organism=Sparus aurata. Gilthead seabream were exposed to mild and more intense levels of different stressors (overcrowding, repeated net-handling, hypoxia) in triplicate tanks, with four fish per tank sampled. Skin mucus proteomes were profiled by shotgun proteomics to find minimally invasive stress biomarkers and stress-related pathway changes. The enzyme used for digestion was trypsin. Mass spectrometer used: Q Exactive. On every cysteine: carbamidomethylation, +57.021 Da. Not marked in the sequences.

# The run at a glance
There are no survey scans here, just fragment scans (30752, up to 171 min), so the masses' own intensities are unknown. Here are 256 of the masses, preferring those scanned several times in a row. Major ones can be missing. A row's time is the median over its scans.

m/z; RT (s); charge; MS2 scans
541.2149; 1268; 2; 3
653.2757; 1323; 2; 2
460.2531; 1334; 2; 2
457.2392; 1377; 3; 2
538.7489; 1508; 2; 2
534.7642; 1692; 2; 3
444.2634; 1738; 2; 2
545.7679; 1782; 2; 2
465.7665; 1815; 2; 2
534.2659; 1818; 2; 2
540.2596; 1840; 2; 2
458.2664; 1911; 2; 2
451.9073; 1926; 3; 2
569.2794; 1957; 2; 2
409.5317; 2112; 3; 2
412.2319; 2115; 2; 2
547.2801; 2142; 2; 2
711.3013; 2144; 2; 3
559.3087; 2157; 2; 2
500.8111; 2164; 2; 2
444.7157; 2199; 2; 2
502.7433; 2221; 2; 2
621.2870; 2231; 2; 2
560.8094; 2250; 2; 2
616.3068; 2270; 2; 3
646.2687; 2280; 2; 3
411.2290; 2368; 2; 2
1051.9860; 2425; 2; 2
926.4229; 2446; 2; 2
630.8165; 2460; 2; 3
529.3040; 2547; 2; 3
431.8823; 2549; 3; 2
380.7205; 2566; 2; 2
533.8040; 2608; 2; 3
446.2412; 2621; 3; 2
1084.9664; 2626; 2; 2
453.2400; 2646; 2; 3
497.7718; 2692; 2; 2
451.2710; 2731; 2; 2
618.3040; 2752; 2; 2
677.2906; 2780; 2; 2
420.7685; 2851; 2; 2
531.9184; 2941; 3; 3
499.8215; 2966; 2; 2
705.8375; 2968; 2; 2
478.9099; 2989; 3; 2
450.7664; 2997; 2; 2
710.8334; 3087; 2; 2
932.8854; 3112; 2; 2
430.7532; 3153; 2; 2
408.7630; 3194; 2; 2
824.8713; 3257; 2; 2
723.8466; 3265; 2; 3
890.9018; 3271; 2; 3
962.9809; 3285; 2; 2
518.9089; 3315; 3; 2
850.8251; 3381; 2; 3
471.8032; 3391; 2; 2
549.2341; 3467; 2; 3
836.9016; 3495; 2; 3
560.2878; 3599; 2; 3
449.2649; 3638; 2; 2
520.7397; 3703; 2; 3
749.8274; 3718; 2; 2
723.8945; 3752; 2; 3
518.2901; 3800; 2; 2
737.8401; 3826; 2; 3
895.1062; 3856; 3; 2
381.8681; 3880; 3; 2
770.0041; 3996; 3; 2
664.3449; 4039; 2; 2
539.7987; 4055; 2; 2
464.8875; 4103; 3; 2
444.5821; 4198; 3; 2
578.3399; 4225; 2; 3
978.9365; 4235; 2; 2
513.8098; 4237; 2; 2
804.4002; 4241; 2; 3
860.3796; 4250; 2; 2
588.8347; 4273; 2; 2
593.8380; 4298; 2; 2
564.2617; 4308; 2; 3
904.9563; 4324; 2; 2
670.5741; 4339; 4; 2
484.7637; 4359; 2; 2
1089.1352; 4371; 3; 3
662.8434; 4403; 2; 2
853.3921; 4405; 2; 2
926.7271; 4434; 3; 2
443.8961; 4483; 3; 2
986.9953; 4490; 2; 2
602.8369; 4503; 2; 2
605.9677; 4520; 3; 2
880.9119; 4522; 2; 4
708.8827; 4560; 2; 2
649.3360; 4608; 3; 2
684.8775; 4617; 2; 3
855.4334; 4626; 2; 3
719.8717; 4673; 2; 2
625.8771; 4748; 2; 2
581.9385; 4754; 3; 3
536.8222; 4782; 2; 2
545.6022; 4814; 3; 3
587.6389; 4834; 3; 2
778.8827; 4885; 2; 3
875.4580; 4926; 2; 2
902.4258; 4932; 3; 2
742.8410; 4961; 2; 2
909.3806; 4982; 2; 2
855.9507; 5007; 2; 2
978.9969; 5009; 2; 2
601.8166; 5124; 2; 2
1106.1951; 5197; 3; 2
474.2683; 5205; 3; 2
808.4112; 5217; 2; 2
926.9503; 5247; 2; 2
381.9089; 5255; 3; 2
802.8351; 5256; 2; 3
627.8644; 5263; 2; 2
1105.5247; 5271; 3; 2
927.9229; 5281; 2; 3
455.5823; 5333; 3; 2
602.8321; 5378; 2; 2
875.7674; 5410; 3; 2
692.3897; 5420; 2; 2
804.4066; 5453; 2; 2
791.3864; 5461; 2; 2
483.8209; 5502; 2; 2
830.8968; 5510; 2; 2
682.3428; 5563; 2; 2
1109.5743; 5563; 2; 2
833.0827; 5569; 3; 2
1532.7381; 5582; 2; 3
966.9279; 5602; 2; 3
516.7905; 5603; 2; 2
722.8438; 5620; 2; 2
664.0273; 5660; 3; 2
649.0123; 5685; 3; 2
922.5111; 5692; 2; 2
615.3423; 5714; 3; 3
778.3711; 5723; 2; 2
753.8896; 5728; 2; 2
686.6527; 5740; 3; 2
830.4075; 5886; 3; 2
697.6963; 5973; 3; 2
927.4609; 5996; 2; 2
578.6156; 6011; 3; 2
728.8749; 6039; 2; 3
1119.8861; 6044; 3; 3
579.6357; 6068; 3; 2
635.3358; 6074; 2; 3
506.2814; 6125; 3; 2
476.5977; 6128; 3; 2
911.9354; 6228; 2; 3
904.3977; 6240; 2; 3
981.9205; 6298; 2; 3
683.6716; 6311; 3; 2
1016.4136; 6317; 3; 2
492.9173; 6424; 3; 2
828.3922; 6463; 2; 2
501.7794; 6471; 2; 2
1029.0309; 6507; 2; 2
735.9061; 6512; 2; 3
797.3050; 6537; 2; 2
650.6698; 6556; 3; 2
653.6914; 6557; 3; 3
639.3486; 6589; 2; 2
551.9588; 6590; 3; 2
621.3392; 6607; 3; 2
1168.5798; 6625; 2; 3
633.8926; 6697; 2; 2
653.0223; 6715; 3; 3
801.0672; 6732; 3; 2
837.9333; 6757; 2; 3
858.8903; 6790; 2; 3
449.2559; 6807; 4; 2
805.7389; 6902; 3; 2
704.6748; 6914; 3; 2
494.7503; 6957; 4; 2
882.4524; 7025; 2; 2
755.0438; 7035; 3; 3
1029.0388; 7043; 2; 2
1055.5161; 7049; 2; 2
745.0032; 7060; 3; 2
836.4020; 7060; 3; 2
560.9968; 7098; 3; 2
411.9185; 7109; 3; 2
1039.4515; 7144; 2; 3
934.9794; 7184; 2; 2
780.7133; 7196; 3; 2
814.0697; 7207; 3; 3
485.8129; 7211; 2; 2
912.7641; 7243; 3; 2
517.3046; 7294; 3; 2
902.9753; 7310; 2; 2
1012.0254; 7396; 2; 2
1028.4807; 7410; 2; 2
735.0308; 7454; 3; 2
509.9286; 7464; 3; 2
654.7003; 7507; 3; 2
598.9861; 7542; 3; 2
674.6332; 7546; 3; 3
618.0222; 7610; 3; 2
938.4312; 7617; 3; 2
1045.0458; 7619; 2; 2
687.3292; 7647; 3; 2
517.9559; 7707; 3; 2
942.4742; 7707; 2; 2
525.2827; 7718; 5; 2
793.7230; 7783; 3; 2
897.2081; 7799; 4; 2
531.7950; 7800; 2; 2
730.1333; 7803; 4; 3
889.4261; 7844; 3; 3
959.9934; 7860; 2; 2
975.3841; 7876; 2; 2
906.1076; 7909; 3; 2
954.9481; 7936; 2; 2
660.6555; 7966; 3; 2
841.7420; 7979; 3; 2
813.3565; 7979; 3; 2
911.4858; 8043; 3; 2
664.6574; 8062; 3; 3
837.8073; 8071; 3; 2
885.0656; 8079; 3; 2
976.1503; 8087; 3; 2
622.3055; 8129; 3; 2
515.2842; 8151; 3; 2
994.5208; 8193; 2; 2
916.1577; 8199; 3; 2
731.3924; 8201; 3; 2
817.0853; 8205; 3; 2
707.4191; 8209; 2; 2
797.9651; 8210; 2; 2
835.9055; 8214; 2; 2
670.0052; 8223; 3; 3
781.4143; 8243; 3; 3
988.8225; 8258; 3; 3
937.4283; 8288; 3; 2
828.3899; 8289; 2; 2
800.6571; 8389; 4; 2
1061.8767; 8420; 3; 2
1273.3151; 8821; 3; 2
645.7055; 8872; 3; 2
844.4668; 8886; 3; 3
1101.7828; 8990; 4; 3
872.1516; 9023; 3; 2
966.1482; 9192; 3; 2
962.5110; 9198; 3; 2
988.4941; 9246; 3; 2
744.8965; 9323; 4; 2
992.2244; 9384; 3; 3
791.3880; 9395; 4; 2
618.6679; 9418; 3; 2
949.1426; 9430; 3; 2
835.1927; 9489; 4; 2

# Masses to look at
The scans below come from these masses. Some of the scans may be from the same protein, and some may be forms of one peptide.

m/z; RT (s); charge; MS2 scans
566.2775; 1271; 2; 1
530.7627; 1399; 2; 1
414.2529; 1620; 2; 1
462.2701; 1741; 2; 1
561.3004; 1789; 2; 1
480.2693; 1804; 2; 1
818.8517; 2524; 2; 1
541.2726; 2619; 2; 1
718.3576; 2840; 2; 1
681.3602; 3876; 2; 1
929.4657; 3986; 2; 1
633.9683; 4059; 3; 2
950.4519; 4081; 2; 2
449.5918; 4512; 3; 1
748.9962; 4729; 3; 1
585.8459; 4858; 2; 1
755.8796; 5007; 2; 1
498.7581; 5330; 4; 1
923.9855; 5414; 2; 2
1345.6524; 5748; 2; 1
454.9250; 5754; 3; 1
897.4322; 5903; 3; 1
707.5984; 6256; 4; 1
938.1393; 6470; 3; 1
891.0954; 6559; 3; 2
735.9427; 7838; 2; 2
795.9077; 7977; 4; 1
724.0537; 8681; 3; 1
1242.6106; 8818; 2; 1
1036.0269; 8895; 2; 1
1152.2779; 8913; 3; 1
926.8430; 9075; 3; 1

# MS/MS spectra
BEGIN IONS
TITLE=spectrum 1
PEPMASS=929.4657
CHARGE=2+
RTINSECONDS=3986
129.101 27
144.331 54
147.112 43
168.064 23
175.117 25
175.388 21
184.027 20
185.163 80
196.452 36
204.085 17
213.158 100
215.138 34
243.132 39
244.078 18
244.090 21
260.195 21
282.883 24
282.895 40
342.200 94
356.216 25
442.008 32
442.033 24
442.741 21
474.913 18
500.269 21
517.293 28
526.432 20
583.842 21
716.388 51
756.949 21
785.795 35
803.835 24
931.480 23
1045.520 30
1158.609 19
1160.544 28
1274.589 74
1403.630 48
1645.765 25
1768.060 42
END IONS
Explained peaks: y1 = 147.112; y2 = 260.195; y4 = 517.293; y6 = 716.388; y8 = 931.480; y9 = 1045.520; y10 = 1160.544; y11 = 1274.589; y12 = 1403.630; y14 = 1645.765; b2 = 213.158; b3 = 342.200; y1-H2O = 129.101; y4-NH3 = 500.269; a2 = 185.163; internal-LE-CO = 215.138; internal-LE = 243.132; internal-EN = 244.090; internal-LEL = 356.216
Peptide: VLELENDNSQAQQELK
Match confidence: 99%

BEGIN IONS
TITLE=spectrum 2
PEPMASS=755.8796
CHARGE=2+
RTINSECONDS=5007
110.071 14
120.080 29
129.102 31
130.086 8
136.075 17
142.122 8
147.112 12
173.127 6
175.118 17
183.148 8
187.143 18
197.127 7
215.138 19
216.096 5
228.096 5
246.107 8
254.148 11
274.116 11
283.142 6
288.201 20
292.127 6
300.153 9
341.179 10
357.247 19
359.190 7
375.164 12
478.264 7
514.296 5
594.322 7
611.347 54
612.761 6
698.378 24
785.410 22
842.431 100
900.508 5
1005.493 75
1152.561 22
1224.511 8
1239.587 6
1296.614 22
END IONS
Explained peaks: y1 = 175.118; y2 = 288.201; y4 = 514.296; y5 = 611.347; y6 = 698.378; y7 = 785.410; y8 = 842.431; y9 = 1005.493; y10 = 1152.561; y11 = 1239.587; y12 = 1296.614; b2 = 215.138; b4 = 359.190; y5-NH3 = 594.322; b2-H2O = 197.127; b3-H2O = 254.148; b4-H2O = 341.179; a2 = 187.143; internal-TGS-H2O = 228.096; internal-TGS = 246.107; internal-GSF-H2O = 274.116; internal-GSF = 292.127; F immonium = 120.080; Y immonium = 136.075
Peptide: LTGSFYGSSPPELR
Match confidence: 99%

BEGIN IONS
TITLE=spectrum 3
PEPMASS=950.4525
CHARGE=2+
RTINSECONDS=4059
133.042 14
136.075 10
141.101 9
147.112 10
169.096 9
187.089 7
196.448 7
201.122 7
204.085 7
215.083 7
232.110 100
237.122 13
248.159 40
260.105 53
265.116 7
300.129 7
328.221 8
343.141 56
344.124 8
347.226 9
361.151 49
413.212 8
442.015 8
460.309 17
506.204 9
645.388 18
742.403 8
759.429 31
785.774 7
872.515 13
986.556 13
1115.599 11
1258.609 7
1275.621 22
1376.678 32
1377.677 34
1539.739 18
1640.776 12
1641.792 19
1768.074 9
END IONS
Explained peaks: y1 = 147.112; y2 = 248.159; y3 = 347.226; y4 = 460.309; y6 = 645.388; y7 = 759.429; y8 = 872.515; y9 = 986.556; y10 = 1115.599; y11 = 1275.621; y12 = 1376.678; y13 = 1539.739; y14 = 1640.776; b2 = 260.105; b3 = 361.151; y7-NH3 = 742.403; y11-NH3 = 1258.609; b3-H2O = 343.141; b4-H2O = 506.204; a1 = 133.042; a2 = 232.110; internal-VT = 201.122; internal-TY-CO = 237.122; internal-TY = 265.116; internal-NGQ = 300.129; internal-INGQ = 413.212; Y immonium = 136.075; y12 M+1 = 1377.677; y14 M+1 = 1641.792
Peptide: CVTYTCENINGQLVTK
Match confidence: 99%

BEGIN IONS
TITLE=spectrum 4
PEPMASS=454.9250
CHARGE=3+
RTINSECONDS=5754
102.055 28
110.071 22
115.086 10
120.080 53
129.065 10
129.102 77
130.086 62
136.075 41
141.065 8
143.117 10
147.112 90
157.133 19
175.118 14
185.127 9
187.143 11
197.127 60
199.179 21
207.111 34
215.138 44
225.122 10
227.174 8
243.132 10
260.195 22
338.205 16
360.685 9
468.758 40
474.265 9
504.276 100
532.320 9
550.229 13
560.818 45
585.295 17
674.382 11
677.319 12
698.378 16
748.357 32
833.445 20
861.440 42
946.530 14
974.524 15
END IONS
Explained peaks: y1 = 147.112; y2 = 260.195; y7++ = 468.758; y8++ = 504.276; y9++ = 560.818; b2 = 243.132; y1-H2O = 129.102; y1-NH3 = 130.086; b2-H2O = 225.122; b3-H2O = 338.205; a1 = 102.055; a2 = 215.138; internal-LA-CO = 157.133; internal-LA = 185.127; internal-LL-CO = 199.179; internal-LL = 227.174; Y immonium = 136.075
Peptide: ELLALRDEYLK
Match confidence: 99%

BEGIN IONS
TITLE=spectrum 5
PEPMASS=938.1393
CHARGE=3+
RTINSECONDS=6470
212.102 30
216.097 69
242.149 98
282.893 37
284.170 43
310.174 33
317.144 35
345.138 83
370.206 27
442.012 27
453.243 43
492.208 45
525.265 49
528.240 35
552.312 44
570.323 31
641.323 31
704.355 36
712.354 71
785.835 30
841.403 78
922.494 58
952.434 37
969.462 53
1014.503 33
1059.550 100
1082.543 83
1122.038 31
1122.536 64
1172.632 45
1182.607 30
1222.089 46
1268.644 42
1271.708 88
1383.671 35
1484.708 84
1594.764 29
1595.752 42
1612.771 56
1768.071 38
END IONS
Explained peaks: y2 = 284.170; y4 = 528.240; y5 = 641.323; y6 = 712.354; y7 = 841.403; y8 = 969.462; y9 = 1082.543; y11 = 1268.644; y12 = 1383.671; y13 = 1484.708; y14 = 1612.771; y18++ = 1014.503; y20++ = 1122.038; y22++ = 1222.089; b3 = 242.149; b4 = 370.206; b6 = 570.323; y8-NH3 = 952.434; y14-H2O = 1594.764; y14-NH3 = 1595.752; b5-H2O = 453.243; b6-H2O = 552.312; b12-H2O = 1182.607; internal-SQT = 317.144; y20++ M+1 = 1122.536
Peptide: AGLQTVSQTNTVQTDSVLQEALDEHK
Match confidence: 99%
Further peaks fit a co-eluting peptide: TNEFIVIHNGIITNYK (2+), giving b2 = 216.097; y2 = 310.174; b3 = 345.138; b4 = 492.208; y4 = 525.265; b6 = 704.355; y8 = 922.494; y9 = 1059.550; y10 = 1172.632; y11 = 1271.708

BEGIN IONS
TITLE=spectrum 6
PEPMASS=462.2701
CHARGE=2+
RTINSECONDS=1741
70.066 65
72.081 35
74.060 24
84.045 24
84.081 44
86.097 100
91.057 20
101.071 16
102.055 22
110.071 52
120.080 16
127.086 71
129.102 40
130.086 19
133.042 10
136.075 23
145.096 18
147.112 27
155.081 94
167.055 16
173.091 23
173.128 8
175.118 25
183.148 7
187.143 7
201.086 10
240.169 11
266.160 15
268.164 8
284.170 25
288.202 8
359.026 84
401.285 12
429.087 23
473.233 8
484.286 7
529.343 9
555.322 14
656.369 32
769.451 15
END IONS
Explained peaks: y1 = 147.112; y2 = 284.170; y4 = 484.286; y5 = 555.322; y6 = 656.369; y7 = 769.451; b2 = 155.081; b3 = 268.164; y1-H2O = 129.102; y1-NH3 = 130.086; y2-H2O = 266.160; a2 = 127.086; a3 = 240.169; internal-TA-CO = 145.096; internal-TA = 173.091; P immonium = 70.066; T immonium = 74.060; K-NH3 immonium = 84.081; L/I immonium = 86.097; H immonium = 110.071
Peptide: GPLTASIHK
Match confidence: 99%

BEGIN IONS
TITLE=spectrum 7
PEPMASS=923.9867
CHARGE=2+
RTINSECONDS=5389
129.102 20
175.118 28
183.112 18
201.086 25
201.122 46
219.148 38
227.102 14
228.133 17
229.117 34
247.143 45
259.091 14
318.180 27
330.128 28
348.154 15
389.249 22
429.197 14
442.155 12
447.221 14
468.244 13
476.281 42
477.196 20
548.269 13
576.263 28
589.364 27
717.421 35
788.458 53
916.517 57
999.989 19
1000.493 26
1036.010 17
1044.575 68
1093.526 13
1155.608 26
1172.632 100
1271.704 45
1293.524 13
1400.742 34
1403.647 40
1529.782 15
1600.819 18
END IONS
Explained peaks: y1 = 175.118; y3 = 389.249; y4 = 476.281; y5 = 589.364; y6 = 717.421; y7 = 788.458; y8 = 916.517; y9 = 1044.575; y10 = 1172.632; y11 = 1271.704; y12 = 1400.742; y13 = 1529.782; y14 = 1600.819; b2 = 247.143; b3 = 318.180; b4 = 447.221; b5 = 576.263; y10-NH3 = 1155.608; a2 = 219.148; a5 = 548.269; internal-LS-H2O = 183.112; internal-AE = 201.086; internal-LS = 201.122; internal-VQ = 228.133; internal-EV = 229.117; internal-EE = 259.091; internal-AEE = 330.128; internal-FAE = 348.154; internal-AEEV = 429.197; internal-FAEE = 477.196
Peptide: VFAEEVQQQAQLSTIR
Match confidence: 99%

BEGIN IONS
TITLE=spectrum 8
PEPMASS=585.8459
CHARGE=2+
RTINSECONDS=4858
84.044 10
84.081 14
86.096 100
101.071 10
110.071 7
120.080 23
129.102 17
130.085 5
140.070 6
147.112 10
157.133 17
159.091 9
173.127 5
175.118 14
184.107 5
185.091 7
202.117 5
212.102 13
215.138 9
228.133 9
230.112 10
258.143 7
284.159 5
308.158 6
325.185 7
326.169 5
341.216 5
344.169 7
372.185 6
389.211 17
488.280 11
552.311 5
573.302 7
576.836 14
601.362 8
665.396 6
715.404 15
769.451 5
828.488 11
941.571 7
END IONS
Explained peaks: y1 = 147.112; y3 = 389.211; y4 = 488.280; y5 = 601.362; y6 = 715.404; y7 = 828.488; y8 = 941.571; b2 = 230.112; y1-H2O = 129.102; y1-NH3 = 130.085; y2-NH3 = 258.143; y3-NH3 = 372.185; b2-H2O = 212.102; b3-H2O = 325.185; b3-NH3 = 326.169; b5-H2O = 552.311; b6-H2O = 665.396; a1 = 101.071; a2 = 202.117; parent-H2O++ = 576.836; internal-TI = 215.138; internal-LN = 228.133; internal-ILN = 341.216; Q-NH3 immonium = 84.044; K-NH3 immonium = 84.081; L/I immonium = 86.096
Peptide: QTILNLVNQK
Match confidence: 99%

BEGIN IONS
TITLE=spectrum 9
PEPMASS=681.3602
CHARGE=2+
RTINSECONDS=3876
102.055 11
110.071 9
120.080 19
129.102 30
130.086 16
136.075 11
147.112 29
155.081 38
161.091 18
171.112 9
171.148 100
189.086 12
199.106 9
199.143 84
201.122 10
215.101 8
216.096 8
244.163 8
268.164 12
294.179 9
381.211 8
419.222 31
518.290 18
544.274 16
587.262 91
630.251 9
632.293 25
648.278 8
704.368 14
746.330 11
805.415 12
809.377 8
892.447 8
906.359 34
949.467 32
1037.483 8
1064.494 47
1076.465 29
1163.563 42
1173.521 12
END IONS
Explained peaks: y1 = 147.112; y5 = 419.222; y6 = 518.290; y7 = 704.368; y8 = 805.415; y9 = 892.447; y10 = 949.467; y11 = 1064.494; y12 = 1163.563; b2 = 199.143; y1-H2O = 129.102; y1-NH3 = 130.086; y2-NH3 = 201.122; a2 = 171.148; internal-ST-CO = 161.091; internal-ST = 189.086; internal-VD = 215.101; internal-SGA = 216.096
Peptide: VVVDGSTWVGSGAK
Match confidence: 90%

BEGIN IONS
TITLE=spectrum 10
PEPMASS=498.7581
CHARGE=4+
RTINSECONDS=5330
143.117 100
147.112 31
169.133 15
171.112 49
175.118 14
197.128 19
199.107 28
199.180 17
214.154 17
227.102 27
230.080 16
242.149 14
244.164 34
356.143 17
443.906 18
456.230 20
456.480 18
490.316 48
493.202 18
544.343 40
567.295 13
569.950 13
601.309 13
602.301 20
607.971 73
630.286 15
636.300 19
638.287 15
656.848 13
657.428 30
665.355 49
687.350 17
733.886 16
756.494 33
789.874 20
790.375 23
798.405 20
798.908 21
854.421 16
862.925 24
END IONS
Explained peaks: none
Peptide: none found

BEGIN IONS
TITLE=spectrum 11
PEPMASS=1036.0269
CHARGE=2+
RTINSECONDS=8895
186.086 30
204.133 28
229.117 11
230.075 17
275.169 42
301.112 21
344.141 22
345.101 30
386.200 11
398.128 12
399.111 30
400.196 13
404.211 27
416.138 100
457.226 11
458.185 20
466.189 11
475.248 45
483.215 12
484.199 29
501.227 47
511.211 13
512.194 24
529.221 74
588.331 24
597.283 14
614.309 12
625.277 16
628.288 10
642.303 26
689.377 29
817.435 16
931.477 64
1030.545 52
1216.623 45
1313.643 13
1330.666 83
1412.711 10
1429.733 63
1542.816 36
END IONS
Explained peaks: y2 = 204.133; y3 = 275.169; y4 = 404.211; y5 = 475.248; y6 = 588.331; y7 = 689.377; y8 = 817.435; y9 = 931.477; y10 = 1030.545; y11 = 1216.623; y12 = 1330.666; y13 = 1429.733; y14 = 1542.816; b2 = 186.086; b3 = 301.112; b4 = 416.138; b5 = 529.221; b6 = 642.303; y4-H2O = 386.200; y12-NH3 = 1313.643; y13-NH3 = 1412.711; b4-H2O = 398.128; b4-NH3 = 399.111; b5-H2O = 511.211; b5-NH3 = 512.194; b6-NH3 = 625.277; a5 = 501.227; a6 = 614.309; internal-DI = 229.117; internal-ND = 230.075; internal-DDI = 344.141; internal-NDD = 345.101; internal-VNW = 400.196; internal-DDII = 457.226; internal-NDDI = 458.185
Peptide: ANDDIIVNWVNQTLAEAGK
Match confidence: 98%

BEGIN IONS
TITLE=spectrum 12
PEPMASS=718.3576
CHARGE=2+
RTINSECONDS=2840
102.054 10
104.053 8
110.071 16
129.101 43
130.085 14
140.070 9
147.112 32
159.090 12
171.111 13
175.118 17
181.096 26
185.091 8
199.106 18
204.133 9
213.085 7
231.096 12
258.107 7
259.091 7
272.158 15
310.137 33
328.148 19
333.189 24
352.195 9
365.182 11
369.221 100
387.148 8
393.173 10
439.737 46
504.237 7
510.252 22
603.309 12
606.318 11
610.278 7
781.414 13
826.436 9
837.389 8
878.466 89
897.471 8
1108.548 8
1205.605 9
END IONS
Explained peaks: y1 = 175.118; y3 = 369.221; y7 = 781.414; y8 = 878.466; y8++ = 439.737; y10 = 1108.548; y11 = 1205.605; y11++ = 603.309; b2 = 231.096; b3 = 328.148; y3-NH3 = 352.195; b2-H2O = 213.085; b3-H2O = 310.137; a1 = 102.054; internal-TP-CO = 171.111; internal-TP-H2O = 181.096; internal-TP = 199.106; internal-PPLSD = 510.252
Peptide: ETPTEPPLSDPPR
Match confidence: 99%

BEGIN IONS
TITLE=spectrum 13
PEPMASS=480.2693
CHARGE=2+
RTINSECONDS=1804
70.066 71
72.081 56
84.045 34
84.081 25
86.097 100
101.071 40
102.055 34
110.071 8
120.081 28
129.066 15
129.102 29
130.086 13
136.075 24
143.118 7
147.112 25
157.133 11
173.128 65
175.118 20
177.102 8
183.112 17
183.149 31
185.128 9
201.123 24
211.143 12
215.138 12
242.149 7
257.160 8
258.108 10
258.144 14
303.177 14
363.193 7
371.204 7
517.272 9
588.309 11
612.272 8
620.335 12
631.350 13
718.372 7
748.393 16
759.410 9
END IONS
Explained peaks: y1 = 175.118; y2 = 303.177; y5 = 631.350; y6 = 759.410; b2 = 201.123; y6-H2O++ = 371.204; b2-H2O = 183.112; a2 = 173.128; Q-NH3 immonium = 84.045; L/I immonium = 86.097; Q immonium = 101.071
Peptide: SLQSQLQR
Match confidence: 90%

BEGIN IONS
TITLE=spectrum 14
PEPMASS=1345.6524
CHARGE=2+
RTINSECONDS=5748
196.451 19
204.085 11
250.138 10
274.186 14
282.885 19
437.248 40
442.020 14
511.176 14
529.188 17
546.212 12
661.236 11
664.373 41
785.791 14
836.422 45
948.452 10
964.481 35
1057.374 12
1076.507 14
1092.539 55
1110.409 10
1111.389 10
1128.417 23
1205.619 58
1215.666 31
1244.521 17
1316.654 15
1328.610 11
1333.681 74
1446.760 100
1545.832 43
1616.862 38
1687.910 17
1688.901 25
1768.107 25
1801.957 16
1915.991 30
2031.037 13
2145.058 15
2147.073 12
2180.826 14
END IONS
Explained peaks: y2 = 274.186; y3 = 437.248; y5 = 664.373; y7 = 836.422; y8 = 964.481; y9 = 1092.539; y10 = 1205.619; y11 = 1333.681; y12 = 1446.760; y13 = 1545.832; y14 = 1616.862; y15 = 1687.910; y16 = 1801.957; y18 = 1915.991; y20 = 2145.058; b6 = 546.212; b7 = 661.236; y11-NH3 = 1316.654; b6-NH3 = 529.188; b12-NH3 = 1057.374; b13-NH3 = 1128.417; y15 M+1 = 1688.901
Peptide: TGSDNADNGGNAAVLQLQQGDQVYVR
Match confidence: 90%

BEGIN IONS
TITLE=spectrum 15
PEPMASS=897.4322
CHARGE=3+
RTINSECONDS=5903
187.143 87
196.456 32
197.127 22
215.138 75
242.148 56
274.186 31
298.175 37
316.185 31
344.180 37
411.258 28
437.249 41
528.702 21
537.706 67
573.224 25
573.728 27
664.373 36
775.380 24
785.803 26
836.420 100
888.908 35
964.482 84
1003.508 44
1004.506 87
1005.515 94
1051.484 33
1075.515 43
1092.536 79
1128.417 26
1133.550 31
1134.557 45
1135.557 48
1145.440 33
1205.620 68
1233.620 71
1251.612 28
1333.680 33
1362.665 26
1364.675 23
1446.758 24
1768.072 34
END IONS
Same neutral mass as scan 14, in a different charge state, but 3 min later. Recurring here: that scan's y3, y5, y7, y8, y9, y10, y11 and y12.
Explained peaks: y2 = 274.186; y3 = 437.249; y5 = 664.373; y7 = 836.420; y8 = 964.482; y9 = 1092.536; y10 = 1205.620; y11 = 1333.680; y12 = 1446.758; b13 = 1145.440; y9-NH3 = 1075.515; b13-NH3 = 1128.417; internal-AAV = 242.148
Peptide: TGSDNADNGGNAAVLQLQQGDQVYVR
Match confidence: 90%

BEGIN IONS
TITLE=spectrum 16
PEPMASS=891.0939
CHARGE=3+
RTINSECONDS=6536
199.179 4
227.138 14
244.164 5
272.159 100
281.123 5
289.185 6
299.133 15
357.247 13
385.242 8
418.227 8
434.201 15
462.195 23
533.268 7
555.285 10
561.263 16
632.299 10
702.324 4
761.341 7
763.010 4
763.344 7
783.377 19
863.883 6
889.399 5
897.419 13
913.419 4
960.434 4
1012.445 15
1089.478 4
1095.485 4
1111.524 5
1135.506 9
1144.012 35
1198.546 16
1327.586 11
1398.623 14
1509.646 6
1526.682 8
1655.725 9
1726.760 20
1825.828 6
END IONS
Explained peaks: y3 = 289.185; y4 = 418.227; y5 = 555.285; y7 = 783.377; y8 = 897.419; y9 = 1012.445; y10 = 1111.524; y11 = 1198.546; y12 = 1327.586; y13 = 1398.623; y14 = 1526.682; y15 = 1655.725; y16 = 1726.760; y16++ = 863.883; y17 = 1825.828; y17++ = 913.419; y20++ = 1095.485; y21++ = 1144.012; b3 = 272.159; b4 = 385.242; y14-NH3 = 1509.646; y21-NH3++ = 1135.506; a3 = 244.164; a4 = 357.247; internal-PSN-H2O = 281.123; internal-PSN = 299.133; internal-PSNY = 462.195; internal-PSNYV = 561.263; internal-PSNYVA = 632.299
Peptide: TGLIPSNYVAEQAESVDNPMHEAAK
Match confidence: 99%

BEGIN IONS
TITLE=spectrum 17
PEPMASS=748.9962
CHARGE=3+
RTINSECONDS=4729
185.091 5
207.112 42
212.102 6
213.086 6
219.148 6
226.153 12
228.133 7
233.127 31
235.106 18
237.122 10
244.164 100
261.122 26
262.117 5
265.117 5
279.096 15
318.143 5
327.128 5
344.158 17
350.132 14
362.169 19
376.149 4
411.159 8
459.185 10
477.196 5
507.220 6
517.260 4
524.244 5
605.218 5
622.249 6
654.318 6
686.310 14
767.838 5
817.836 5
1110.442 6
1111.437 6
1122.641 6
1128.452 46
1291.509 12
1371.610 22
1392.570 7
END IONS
Explained peaks: y2 = 244.164; y5 = 517.260; y6 = 654.318; y12 = 1371.610; y12++ = 686.310; y13++ = 767.838; b2 = 235.106; b3 = 350.132; y2-H2O = 226.153; a2 = 207.112; internal-DP-CO = 185.091; internal-PN = 212.102; internal-DP = 213.086; internal-PY-CO = 233.127; internal-YT-CO = 237.122; internal-PY = 261.122; internal-YT = 265.117; internal-YD = 279.096; internal-PND = 327.128; internal-PYT-H2O = 344.158; internal-PYT = 362.169; internal-YDP = 376.149; internal-HTGD = 411.159; internal-DPYT = 477.196; internal-PNDYD = 605.218
Peptide: AYDPYTYPNDYDLHTGDPK
Match confidence: 90%

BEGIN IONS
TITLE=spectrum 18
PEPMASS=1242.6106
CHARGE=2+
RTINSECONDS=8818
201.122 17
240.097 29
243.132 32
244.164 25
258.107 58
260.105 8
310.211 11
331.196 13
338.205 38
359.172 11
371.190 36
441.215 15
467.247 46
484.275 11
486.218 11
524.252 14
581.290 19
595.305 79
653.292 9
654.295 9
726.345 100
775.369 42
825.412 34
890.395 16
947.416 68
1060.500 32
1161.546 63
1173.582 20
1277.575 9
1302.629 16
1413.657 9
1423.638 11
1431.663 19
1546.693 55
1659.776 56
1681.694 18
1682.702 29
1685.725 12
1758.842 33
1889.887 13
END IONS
Explained peaks: y2 = 244.164; y3 = 331.196; y5 = 581.290; y7 = 775.369; y8 = 890.395; y9 = 947.416; y10 = 1060.500; y11 = 1173.582; y12 = 1302.629; y13 = 1431.663; y14 = 1546.693; y15 = 1659.776; y16 = 1758.842; y17 = 1889.887; b3 = 338.205; b4 = 467.247; b5 = 595.305; b6 = 726.345; b7 = 825.412; y13-H2O = 1413.657; a3 = 310.211; internal-EQ-H2O = 240.097; internal-IE = 243.132; internal-EQ = 258.107; internal-QM = 260.105; internal-QMV = 359.172; internal-IEQ = 371.190; internal-IIEQ = 484.275
Peptide: [-17.0265]-QIIEQMVIDEELLGDGHSYSPK
Match confidence: 90%

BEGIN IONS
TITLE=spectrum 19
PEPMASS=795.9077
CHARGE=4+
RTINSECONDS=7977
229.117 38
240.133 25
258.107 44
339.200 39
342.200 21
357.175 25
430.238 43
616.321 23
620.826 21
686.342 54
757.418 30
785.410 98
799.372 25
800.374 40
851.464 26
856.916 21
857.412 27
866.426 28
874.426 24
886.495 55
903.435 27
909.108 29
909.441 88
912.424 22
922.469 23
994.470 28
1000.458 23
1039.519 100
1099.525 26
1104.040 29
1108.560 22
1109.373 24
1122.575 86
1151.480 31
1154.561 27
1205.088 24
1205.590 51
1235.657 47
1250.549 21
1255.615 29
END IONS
Explained peaks: y4 = 430.238; y16++ = 922.469; y18++ = 1039.519; y19++ = 1104.040; y20++ = 1154.561; y22++ = 1255.615; y24+++ = 909.108; b22++ = 1205.088; y14-H2O++ = 800.374; y15-H2O++ = 856.916; y15-NH3++ = 857.412; b4-H2O = 339.200; y24+++ M+1 = 909.441; b22++ M+1 = 1205.590
Peptide: VGVTVSQTTTEPHLLESCVRDVLNDSAPR
Match confidence: 90%

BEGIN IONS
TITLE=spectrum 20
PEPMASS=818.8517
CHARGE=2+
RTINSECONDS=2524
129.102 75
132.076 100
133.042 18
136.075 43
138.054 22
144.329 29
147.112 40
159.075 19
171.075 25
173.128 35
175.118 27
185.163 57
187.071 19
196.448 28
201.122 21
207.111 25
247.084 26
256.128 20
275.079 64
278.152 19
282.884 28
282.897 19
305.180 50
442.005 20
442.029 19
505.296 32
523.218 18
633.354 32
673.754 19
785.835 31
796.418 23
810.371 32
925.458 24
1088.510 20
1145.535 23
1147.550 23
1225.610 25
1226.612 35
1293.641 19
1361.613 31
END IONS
Explained peaks: y1 = 147.112; y3 = 305.180; y5 = 505.296; y6 = 633.354; y7 = 796.418; y8 = 925.458; y9 = 1088.510; y10 = 1145.535; y12 = 1361.613; b2 = 275.079; y1-H2O = 129.102; a2 = 247.084; C(cam) immonium = 133.042; Y immonium = 136.075
Peptide: NCSEGYEYQTVTGK picked at isotope +1
Match confidence: 99%

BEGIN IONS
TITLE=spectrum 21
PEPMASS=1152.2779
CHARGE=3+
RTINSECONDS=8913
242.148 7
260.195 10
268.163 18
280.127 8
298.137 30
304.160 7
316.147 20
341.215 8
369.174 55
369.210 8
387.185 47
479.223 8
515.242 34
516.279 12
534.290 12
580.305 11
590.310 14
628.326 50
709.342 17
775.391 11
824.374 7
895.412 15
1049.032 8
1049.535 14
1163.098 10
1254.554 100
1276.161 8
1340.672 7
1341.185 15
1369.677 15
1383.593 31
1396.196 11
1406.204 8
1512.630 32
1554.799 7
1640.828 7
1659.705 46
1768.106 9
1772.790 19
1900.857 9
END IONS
Explained peaks: y2 = 260.195; y6 = 590.310; y13 = 1369.677; y16 = 1640.828; y21++ = 1049.032; y25++ = 1276.161; y26++ = 1340.672; b5 = 534.290; y27-NH3++ = 1396.196; b3-H2O = 268.163; b5-H2O = 516.279; y21++ M+1 = 1049.535; y26++ M+1 = 1341.185
Peptide: LTAFTIQENLNLALNSASAIGCHVVNIGASDLK
Match confidence: 90%

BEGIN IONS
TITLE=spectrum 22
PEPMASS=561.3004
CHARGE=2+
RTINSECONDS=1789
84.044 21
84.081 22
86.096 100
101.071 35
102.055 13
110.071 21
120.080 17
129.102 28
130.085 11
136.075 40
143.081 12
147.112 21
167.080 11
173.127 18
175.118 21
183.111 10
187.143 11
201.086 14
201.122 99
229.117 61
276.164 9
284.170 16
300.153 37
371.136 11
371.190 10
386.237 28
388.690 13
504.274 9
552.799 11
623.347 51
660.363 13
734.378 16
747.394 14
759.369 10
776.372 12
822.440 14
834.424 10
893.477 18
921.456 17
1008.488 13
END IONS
Explained peaks: y1 = 147.112; y2 = 284.170; y5 = 623.347; y7 = 822.440; y8 = 893.477; b2 = 229.117; b3 = 300.153; b4 = 371.190; y1-H2O = 129.102; y1-NH3 = 130.085; y6-NH3 = 734.378; a2 = 201.122; internal-AA = 143.081; E-H2O immonium = 84.044; K-NH3 immonium = 84.081; L/I immonium = 86.096; Q immonium = 101.071; E immonium = 102.055; H immonium = 110.071
Peptide: DLAAQPELHK
Match confidence: 99%

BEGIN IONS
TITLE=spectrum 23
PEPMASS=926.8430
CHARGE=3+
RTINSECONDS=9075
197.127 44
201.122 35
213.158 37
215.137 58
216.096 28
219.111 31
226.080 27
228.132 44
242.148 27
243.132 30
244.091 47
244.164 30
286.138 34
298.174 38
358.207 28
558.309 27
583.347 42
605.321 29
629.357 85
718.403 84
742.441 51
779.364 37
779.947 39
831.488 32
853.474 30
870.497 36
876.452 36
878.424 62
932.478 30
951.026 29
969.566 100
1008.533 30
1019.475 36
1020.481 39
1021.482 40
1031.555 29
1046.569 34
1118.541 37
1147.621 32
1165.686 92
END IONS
Explained peaks: y2 = 244.164; y3 = 358.207; y6 = 629.357; y7 = 742.441; y8 = 870.497; y9 = 969.566; y11 = 1165.686; y11++ = 583.347; b3 = 286.138; y8-NH3 = 853.474; internal-SPL = 298.174
Peptide: GIDTNSPLFQAILENPVVQLGLTNPK
Match confidence: 90%

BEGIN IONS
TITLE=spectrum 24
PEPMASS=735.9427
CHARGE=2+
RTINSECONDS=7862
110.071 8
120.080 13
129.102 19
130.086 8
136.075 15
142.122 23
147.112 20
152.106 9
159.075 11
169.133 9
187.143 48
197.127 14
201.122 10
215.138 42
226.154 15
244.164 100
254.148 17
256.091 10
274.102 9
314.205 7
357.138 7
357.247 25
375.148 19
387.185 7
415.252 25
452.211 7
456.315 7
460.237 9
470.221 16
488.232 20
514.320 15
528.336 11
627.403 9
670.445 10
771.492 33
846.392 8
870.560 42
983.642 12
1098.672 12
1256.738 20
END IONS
Explained peaks: y1 = 147.112; y2 = 244.164; y3 = 357.247; y4 = 456.315; y6 = 670.445; y7 = 771.492; y8 = 870.560; y9 = 983.642; y10 = 1098.672; y12 = 1256.738; b2 = 215.138; b5 = 488.232; y1-H2O = 129.102; y1-NH3 = 130.086; y2-H2O = 226.154; b2-H2O = 197.127; b3-H2O = 254.148; b5-H2O = 470.221; a2 = 187.143; a5 = 460.237; internal-TG = 159.075; internal-VT = 201.122; internal-GTD-H2O = 256.091; internal-GTD = 274.102; internal-IVT = 314.205; internal-TGTD = 375.148; internal-GTDI = 387.185; internal-IVTT = 415.252
Peptide: LTGTDIVTTLVIPK
Match confidence: 99%

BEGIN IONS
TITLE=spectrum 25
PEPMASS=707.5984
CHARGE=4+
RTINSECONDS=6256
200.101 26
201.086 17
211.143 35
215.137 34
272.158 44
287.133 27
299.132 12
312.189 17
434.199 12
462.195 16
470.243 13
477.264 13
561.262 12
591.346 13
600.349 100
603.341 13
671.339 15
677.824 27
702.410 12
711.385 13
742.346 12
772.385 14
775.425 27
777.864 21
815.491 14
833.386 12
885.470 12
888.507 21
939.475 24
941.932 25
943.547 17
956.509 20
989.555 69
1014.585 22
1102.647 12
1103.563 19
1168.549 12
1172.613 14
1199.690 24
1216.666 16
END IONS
Against scan 16, this peptide measures about 156.10 Da heavier. Recurring here: that scan's b3. Shifted by that mass, divided by the ion's charge: that scan's y5 to 711.385 (y6 here), y7 to 939.475 (y8 here), y9 to 1168.549 (y10 here), y16++ to 941.932 (y17++ here).
Explained peaks: y6 = 711.385; y8 = 939.475; y8++ = 470.243; y10 = 1168.549; y12++ = 677.824; y13++ = 742.346; y14++ = 777.864; y17++ = 941.932; b3 = 272.158; y15-NH3++ = 833.386; internal-PSN = 299.132; internal-PSNY = 462.195; internal-PSNYV = 561.262
Peptide: TGLIPSNYVAEQAESVDNPMHEAAKR
Match confidence: 90%

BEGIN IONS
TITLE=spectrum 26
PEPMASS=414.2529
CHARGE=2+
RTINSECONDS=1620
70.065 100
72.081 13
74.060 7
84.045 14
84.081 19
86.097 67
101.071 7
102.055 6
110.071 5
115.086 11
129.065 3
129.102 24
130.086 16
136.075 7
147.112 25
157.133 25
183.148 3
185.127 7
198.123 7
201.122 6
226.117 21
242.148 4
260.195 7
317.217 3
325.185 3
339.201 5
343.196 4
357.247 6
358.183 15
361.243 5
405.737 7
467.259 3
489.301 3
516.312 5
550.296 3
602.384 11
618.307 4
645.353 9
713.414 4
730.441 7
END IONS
Explained peaks: y1 = 147.112; y2 = 260.195; y3 = 361.243; y4 = 489.301; y5 = 602.384; y6 = 730.441; b2 = 226.117; b3 = 339.201; b4 = 467.259; y1-H2O = 129.102; y1-NH3 = 130.086; y6-NH3 = 713.414; b5-H2O = 550.296; a2 = 198.123; parent-NH3++ = 405.737; internal-QI = 242.148; internal-IQT-H2O = 325.185; internal-IQT = 343.196; P immonium = 70.065; T immonium = 74.060; Q-NH3 immonium = 84.045; K-NH3 immonium = 84.081; L/I immonium = 86.097; Q immonium = 101.071
Peptide: PQIQTLK
Match confidence: 90%

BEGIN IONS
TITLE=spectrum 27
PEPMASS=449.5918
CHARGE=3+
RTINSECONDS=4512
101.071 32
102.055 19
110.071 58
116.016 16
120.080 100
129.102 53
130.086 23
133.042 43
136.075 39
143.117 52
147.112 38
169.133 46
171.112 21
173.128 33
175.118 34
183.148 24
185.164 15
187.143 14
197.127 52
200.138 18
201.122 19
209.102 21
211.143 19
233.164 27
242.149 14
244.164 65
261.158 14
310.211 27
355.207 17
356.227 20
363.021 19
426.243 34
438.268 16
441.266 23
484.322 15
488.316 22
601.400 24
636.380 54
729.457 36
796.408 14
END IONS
Explained peaks: y1 = 147.112; y3 = 355.207; y4 = 426.243; y6 = 636.380; y7 = 796.408; b2 = 211.143; b3 = 310.211; y1-H2O = 129.102; y1-NH3 = 130.086; y2-H2O = 200.138; y2-NH3 = 201.122; a2 = 183.148; internal-PVIQ = 438.268; Q immonium = 101.071; H immonium = 110.071; C(cam) immonium = 133.042
Peptide: LPVIQCPLAHAK
Match confidence: 99%

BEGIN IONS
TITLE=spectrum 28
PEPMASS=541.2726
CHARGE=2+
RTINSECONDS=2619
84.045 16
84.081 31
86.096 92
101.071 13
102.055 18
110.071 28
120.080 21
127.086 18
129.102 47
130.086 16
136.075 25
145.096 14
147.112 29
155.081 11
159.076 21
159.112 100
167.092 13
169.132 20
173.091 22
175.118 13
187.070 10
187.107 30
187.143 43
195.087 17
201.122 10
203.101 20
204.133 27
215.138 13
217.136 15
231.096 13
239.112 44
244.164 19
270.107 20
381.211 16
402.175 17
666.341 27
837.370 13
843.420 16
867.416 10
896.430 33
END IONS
Explained peaks: y1 = 147.112; y2 = 204.133; y7 = 843.420; b2 = 239.112; b3 = 402.175; y1-H2O = 129.102; y1-NH3 = 130.086; y2-NH3 = 187.107; K-NH3 immonium = 84.081; L/I immonium = 86.096; H immonium = 110.071; F immonium = 120.080; Y immonium = 136.075
Peptide: THYITFDGK
Match confidence: 90%

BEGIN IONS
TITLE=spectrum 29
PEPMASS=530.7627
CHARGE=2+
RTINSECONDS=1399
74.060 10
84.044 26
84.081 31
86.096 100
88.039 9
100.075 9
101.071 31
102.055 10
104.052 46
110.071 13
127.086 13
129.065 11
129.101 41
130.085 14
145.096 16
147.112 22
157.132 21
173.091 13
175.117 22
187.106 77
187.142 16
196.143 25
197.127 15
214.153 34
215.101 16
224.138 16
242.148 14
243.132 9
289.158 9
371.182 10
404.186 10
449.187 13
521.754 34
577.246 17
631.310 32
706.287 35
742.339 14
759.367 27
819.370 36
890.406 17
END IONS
Explained peaks: y1 = 175.117; y3 = 289.158; y4 = 449.187; y5 = 577.246; y6 = 706.287; y7 = 819.370; b2 = 242.148; b2-H2O = 224.138; a1 = 101.071; a2 = 214.153; parent-H2O++ = 521.754; E-H2O immonium = 84.044; L/I immonium = 86.096; E immonium = 102.055
Peptide: QIIEQCGGR
Match confidence: 99%

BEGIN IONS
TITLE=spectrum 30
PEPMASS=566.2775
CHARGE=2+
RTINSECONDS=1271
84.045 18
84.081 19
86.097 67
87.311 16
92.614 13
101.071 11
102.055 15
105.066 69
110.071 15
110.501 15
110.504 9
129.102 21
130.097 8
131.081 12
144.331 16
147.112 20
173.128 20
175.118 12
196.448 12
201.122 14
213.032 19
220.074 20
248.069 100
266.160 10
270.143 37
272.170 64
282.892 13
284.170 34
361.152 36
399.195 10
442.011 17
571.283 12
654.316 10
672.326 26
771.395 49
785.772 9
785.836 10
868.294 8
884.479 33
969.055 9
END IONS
Explained peaks: y1 = 147.112; y2 = 284.170; y3 = 399.195; y5 = 571.283; y6 = 672.326; y7 = 771.395; y8 = 884.479; b2 = 248.069; b3 = 361.152; y1-H2O = 129.102; y2-H2O = 266.160; y6-H2O = 654.316; a2 = 220.074; internal-VT-CO = 173.128; internal-VT = 201.122; K-NH3 immonium = 84.081; L/I immonium = 86.097; H immonium = 110.071
Peptide: SCIVTTADHK
Match confidence: 99%

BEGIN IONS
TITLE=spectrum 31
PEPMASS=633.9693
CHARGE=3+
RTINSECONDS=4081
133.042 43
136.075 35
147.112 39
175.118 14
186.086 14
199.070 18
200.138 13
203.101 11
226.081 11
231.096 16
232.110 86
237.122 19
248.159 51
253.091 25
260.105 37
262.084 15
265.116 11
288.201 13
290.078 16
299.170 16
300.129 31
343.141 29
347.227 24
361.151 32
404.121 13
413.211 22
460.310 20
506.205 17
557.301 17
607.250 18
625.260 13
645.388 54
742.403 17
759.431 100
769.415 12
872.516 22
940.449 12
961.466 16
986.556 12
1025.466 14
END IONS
Same neutral mass as scan 3, in a different charge state and at about the same time. Shared peaks include that scan's y1, y2, y3, y4, y6, y7, y8 and y9.
Explained peaks: y1 = 147.112; y2 = 248.159; y3 = 347.227; y4 = 460.310; y6 = 645.388; y7 = 759.431; y8 = 872.516; y9 = 986.556; b2 = 260.105; b3 = 361.151; b5 = 625.260; y7-NH3 = 742.403; b3-H2O = 343.141; b4-H2O = 506.205; b5-H2O = 607.250; a1 = 133.042; a2 = 232.110; internal-GQ = 186.086; internal-TY-CO = 237.122; internal-TC = 262.084; internal-TY = 265.116; internal-CE = 290.078; internal-GQL = 299.170; internal-NGQ = 300.129; internal-CEN = 404.121; internal-INGQ = 413.211; Y immonium = 136.075
Peptide: CVTYTCENINGQLVTK
Match confidence: 99%

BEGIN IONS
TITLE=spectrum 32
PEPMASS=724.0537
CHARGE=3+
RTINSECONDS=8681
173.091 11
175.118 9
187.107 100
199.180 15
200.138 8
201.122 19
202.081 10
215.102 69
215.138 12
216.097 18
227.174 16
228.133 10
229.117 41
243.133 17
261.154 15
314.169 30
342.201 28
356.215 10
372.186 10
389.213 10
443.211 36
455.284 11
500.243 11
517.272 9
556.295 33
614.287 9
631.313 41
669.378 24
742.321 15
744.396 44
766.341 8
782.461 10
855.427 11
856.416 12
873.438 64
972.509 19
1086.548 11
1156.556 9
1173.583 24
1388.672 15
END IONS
Explained peaks: y2 = 261.154; y3 = 389.213; y4 = 517.272; y5 = 631.313; y6 = 744.396; y7 = 873.438; y8 = 972.509; y9 = 1086.548; y10 = 1173.583; y12 = 1388.672; b2 = 215.102; b3 = 314.169; b4 = 443.211; b5 = 556.295; b6 = 669.378; b7 = 782.461; y3-NH3 = 372.186; y4-NH3 = 500.243; y5-NH3 = 614.287; y7-H2O = 855.427; y7-NH3 = 856.416; y10-NH3 = 1156.556; a2 = 187.107; internal-LL-CO = 199.180; internal-LN-CO = 200.138; internal-LS = 201.122; internal-SN = 202.081; internal-EL-CO = 215.138; internal-SQ = 216.097; internal-LL = 227.174; internal-LN = 228.133; internal-VE = 229.117; internal-EL = 243.133; internal-VEL = 342.201; internal-ELL = 356.215; internal-VELL = 455.284
Peptide: DVVELLLSQSNVELNQQNK
Match confidence: 90%

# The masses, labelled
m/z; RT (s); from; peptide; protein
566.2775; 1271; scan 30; SCIVTTADHK; Uncharacterized protein (A0A671UBK6)
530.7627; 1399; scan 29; QIIEQCGGR; Uncharacterized LOC115588455 (A0A671TVD5)
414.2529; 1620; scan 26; PQIQTLK; -
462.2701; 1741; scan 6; GPLTASIHK; kng1
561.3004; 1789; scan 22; DLAAQPELHK; SACM1L
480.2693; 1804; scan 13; SLQSQLQR; SACM1L
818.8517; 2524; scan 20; NCSEGYEYQTVTGK picked at isotope +1; Uncharacterized protein (A0A671UBK6)
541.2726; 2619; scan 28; THYITFDGK; Uncharacterized protein (A0A671UBK6)
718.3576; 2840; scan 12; ETPTEPPLSDPPR; Uncharacterized protein (A0A671UBK6)
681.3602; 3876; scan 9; VVVDGSTWVGSGAK; Uncharacterized LOC115588455 (A0A671TVD5)
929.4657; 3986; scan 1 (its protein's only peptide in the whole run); VLELENDNSQAQQELK; DNAJC7 (rests on one peptide)
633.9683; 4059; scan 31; CVTYTCENINGQLVTK; Uncharacterized protein (A0A671UBK6)
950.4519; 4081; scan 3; CVTYTCENINGQLVTK; Uncharacterized protein (A0A671UBK6)
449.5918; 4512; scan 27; LPVIQCPLAHAK; npl
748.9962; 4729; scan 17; AYDPYTYPNDYDLHTGDPK; EIF3L
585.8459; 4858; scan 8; QTILNLVNQK; SACM1L
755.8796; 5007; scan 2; LTGSFYGSSPPELR; Uncharacterized LOC115588455 (A0A671TVD5)
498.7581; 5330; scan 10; not assigned; -
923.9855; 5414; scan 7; VFAEEVQQQAQLSTIR; EIF3L
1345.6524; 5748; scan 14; TGSDNADNGGNAAVLQLQQGDQVYVR; Complement C1q-like protein 4 (A0A671VX03)
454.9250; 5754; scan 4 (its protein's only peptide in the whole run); ELLALRDEYLK; MTM1 (rests on one peptide)
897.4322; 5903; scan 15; TGSDNADNGGNAAVLQLQQGDQVYVR; Complement C1q-like protein 4 (A0A671VX03)
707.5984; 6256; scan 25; TGLIPSNYVAEQAESVDNPMHEAAKR; OSTF1
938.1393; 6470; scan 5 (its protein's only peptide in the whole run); AGLQTVSQTNTVQTDSVLQEALDEHK; NACHT domain-containing protein (A0A671XB16) (rests on one peptide)
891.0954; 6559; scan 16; TGLIPSNYVAEQAESVDNPMHEAAK; OSTF1
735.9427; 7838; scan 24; LTGTDIVTTLVIPK; Uncharacterized protein (A0A671UBK6)
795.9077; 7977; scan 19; VGVTVSQTTTEPHLLESCVRDVLNDSAPR; QARS1
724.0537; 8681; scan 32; DVVELLLSQSNVELNQQNK; OSTF1
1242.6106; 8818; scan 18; [-17.0265]-QIIEQMVIDEELLGDGHSYSPK; Proteasome subunit beta type-4 (A0A024CHG3)
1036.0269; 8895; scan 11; ANDDIIVNWVNQTLAEAGK; PLS3
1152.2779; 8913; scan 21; LTAFTIQENLNLALNSASAIGCHVVNIGASDLK; PLS3
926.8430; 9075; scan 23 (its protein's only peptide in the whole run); GIDTNSPLFQAILENPVVQLGLTNPK; UBAC1 (rests on one peptide)

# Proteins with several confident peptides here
- Scans 2, 9 and 29: 3 peptides of Uncharacterized LOC115588455 (LOC115588455, A0A671TVD5). These scans cover residues 5-18, 160-168 and 770-783 of its 977 residues.
- Scans 3, 12, 20, 24, 28, 30 and 31: 6 peptides of Uncharacterized protein (A0A671UBK6). These scans cover residues 146-154, 240-253, 597-609, 843-856, 865-874 and 891-906 of its 1041 residues.
- Scans 7 and 17: 2 peptides of Eukaryotic translation initiation factor 3 subunit L (EIF3L, A0A671XK34). These scans cover residues 16-34 and 449-464 of its 567 residues.
- Scans 8, 13 and 22: 3 peptides of SAC1 like phosphatidylinositide phosphatase a (SACM1L, A0A671VJ14). These scans cover residues 174-183, 301-310 and 406-413 of its 586 residues.
- Scans 11 and 21: 2 peptides of Plastin-3 (PLS3, A0A671X3I5). These scans cover residues 187-219 and 518-536 of its 630 residues.
- Scans 16, 25 and 32: 3 peptides of Osteoclast-stimulating factor 1 (OSTF1, A0A671UW34). These scans cover residues 58-83 and 120-138 of its 214 residues.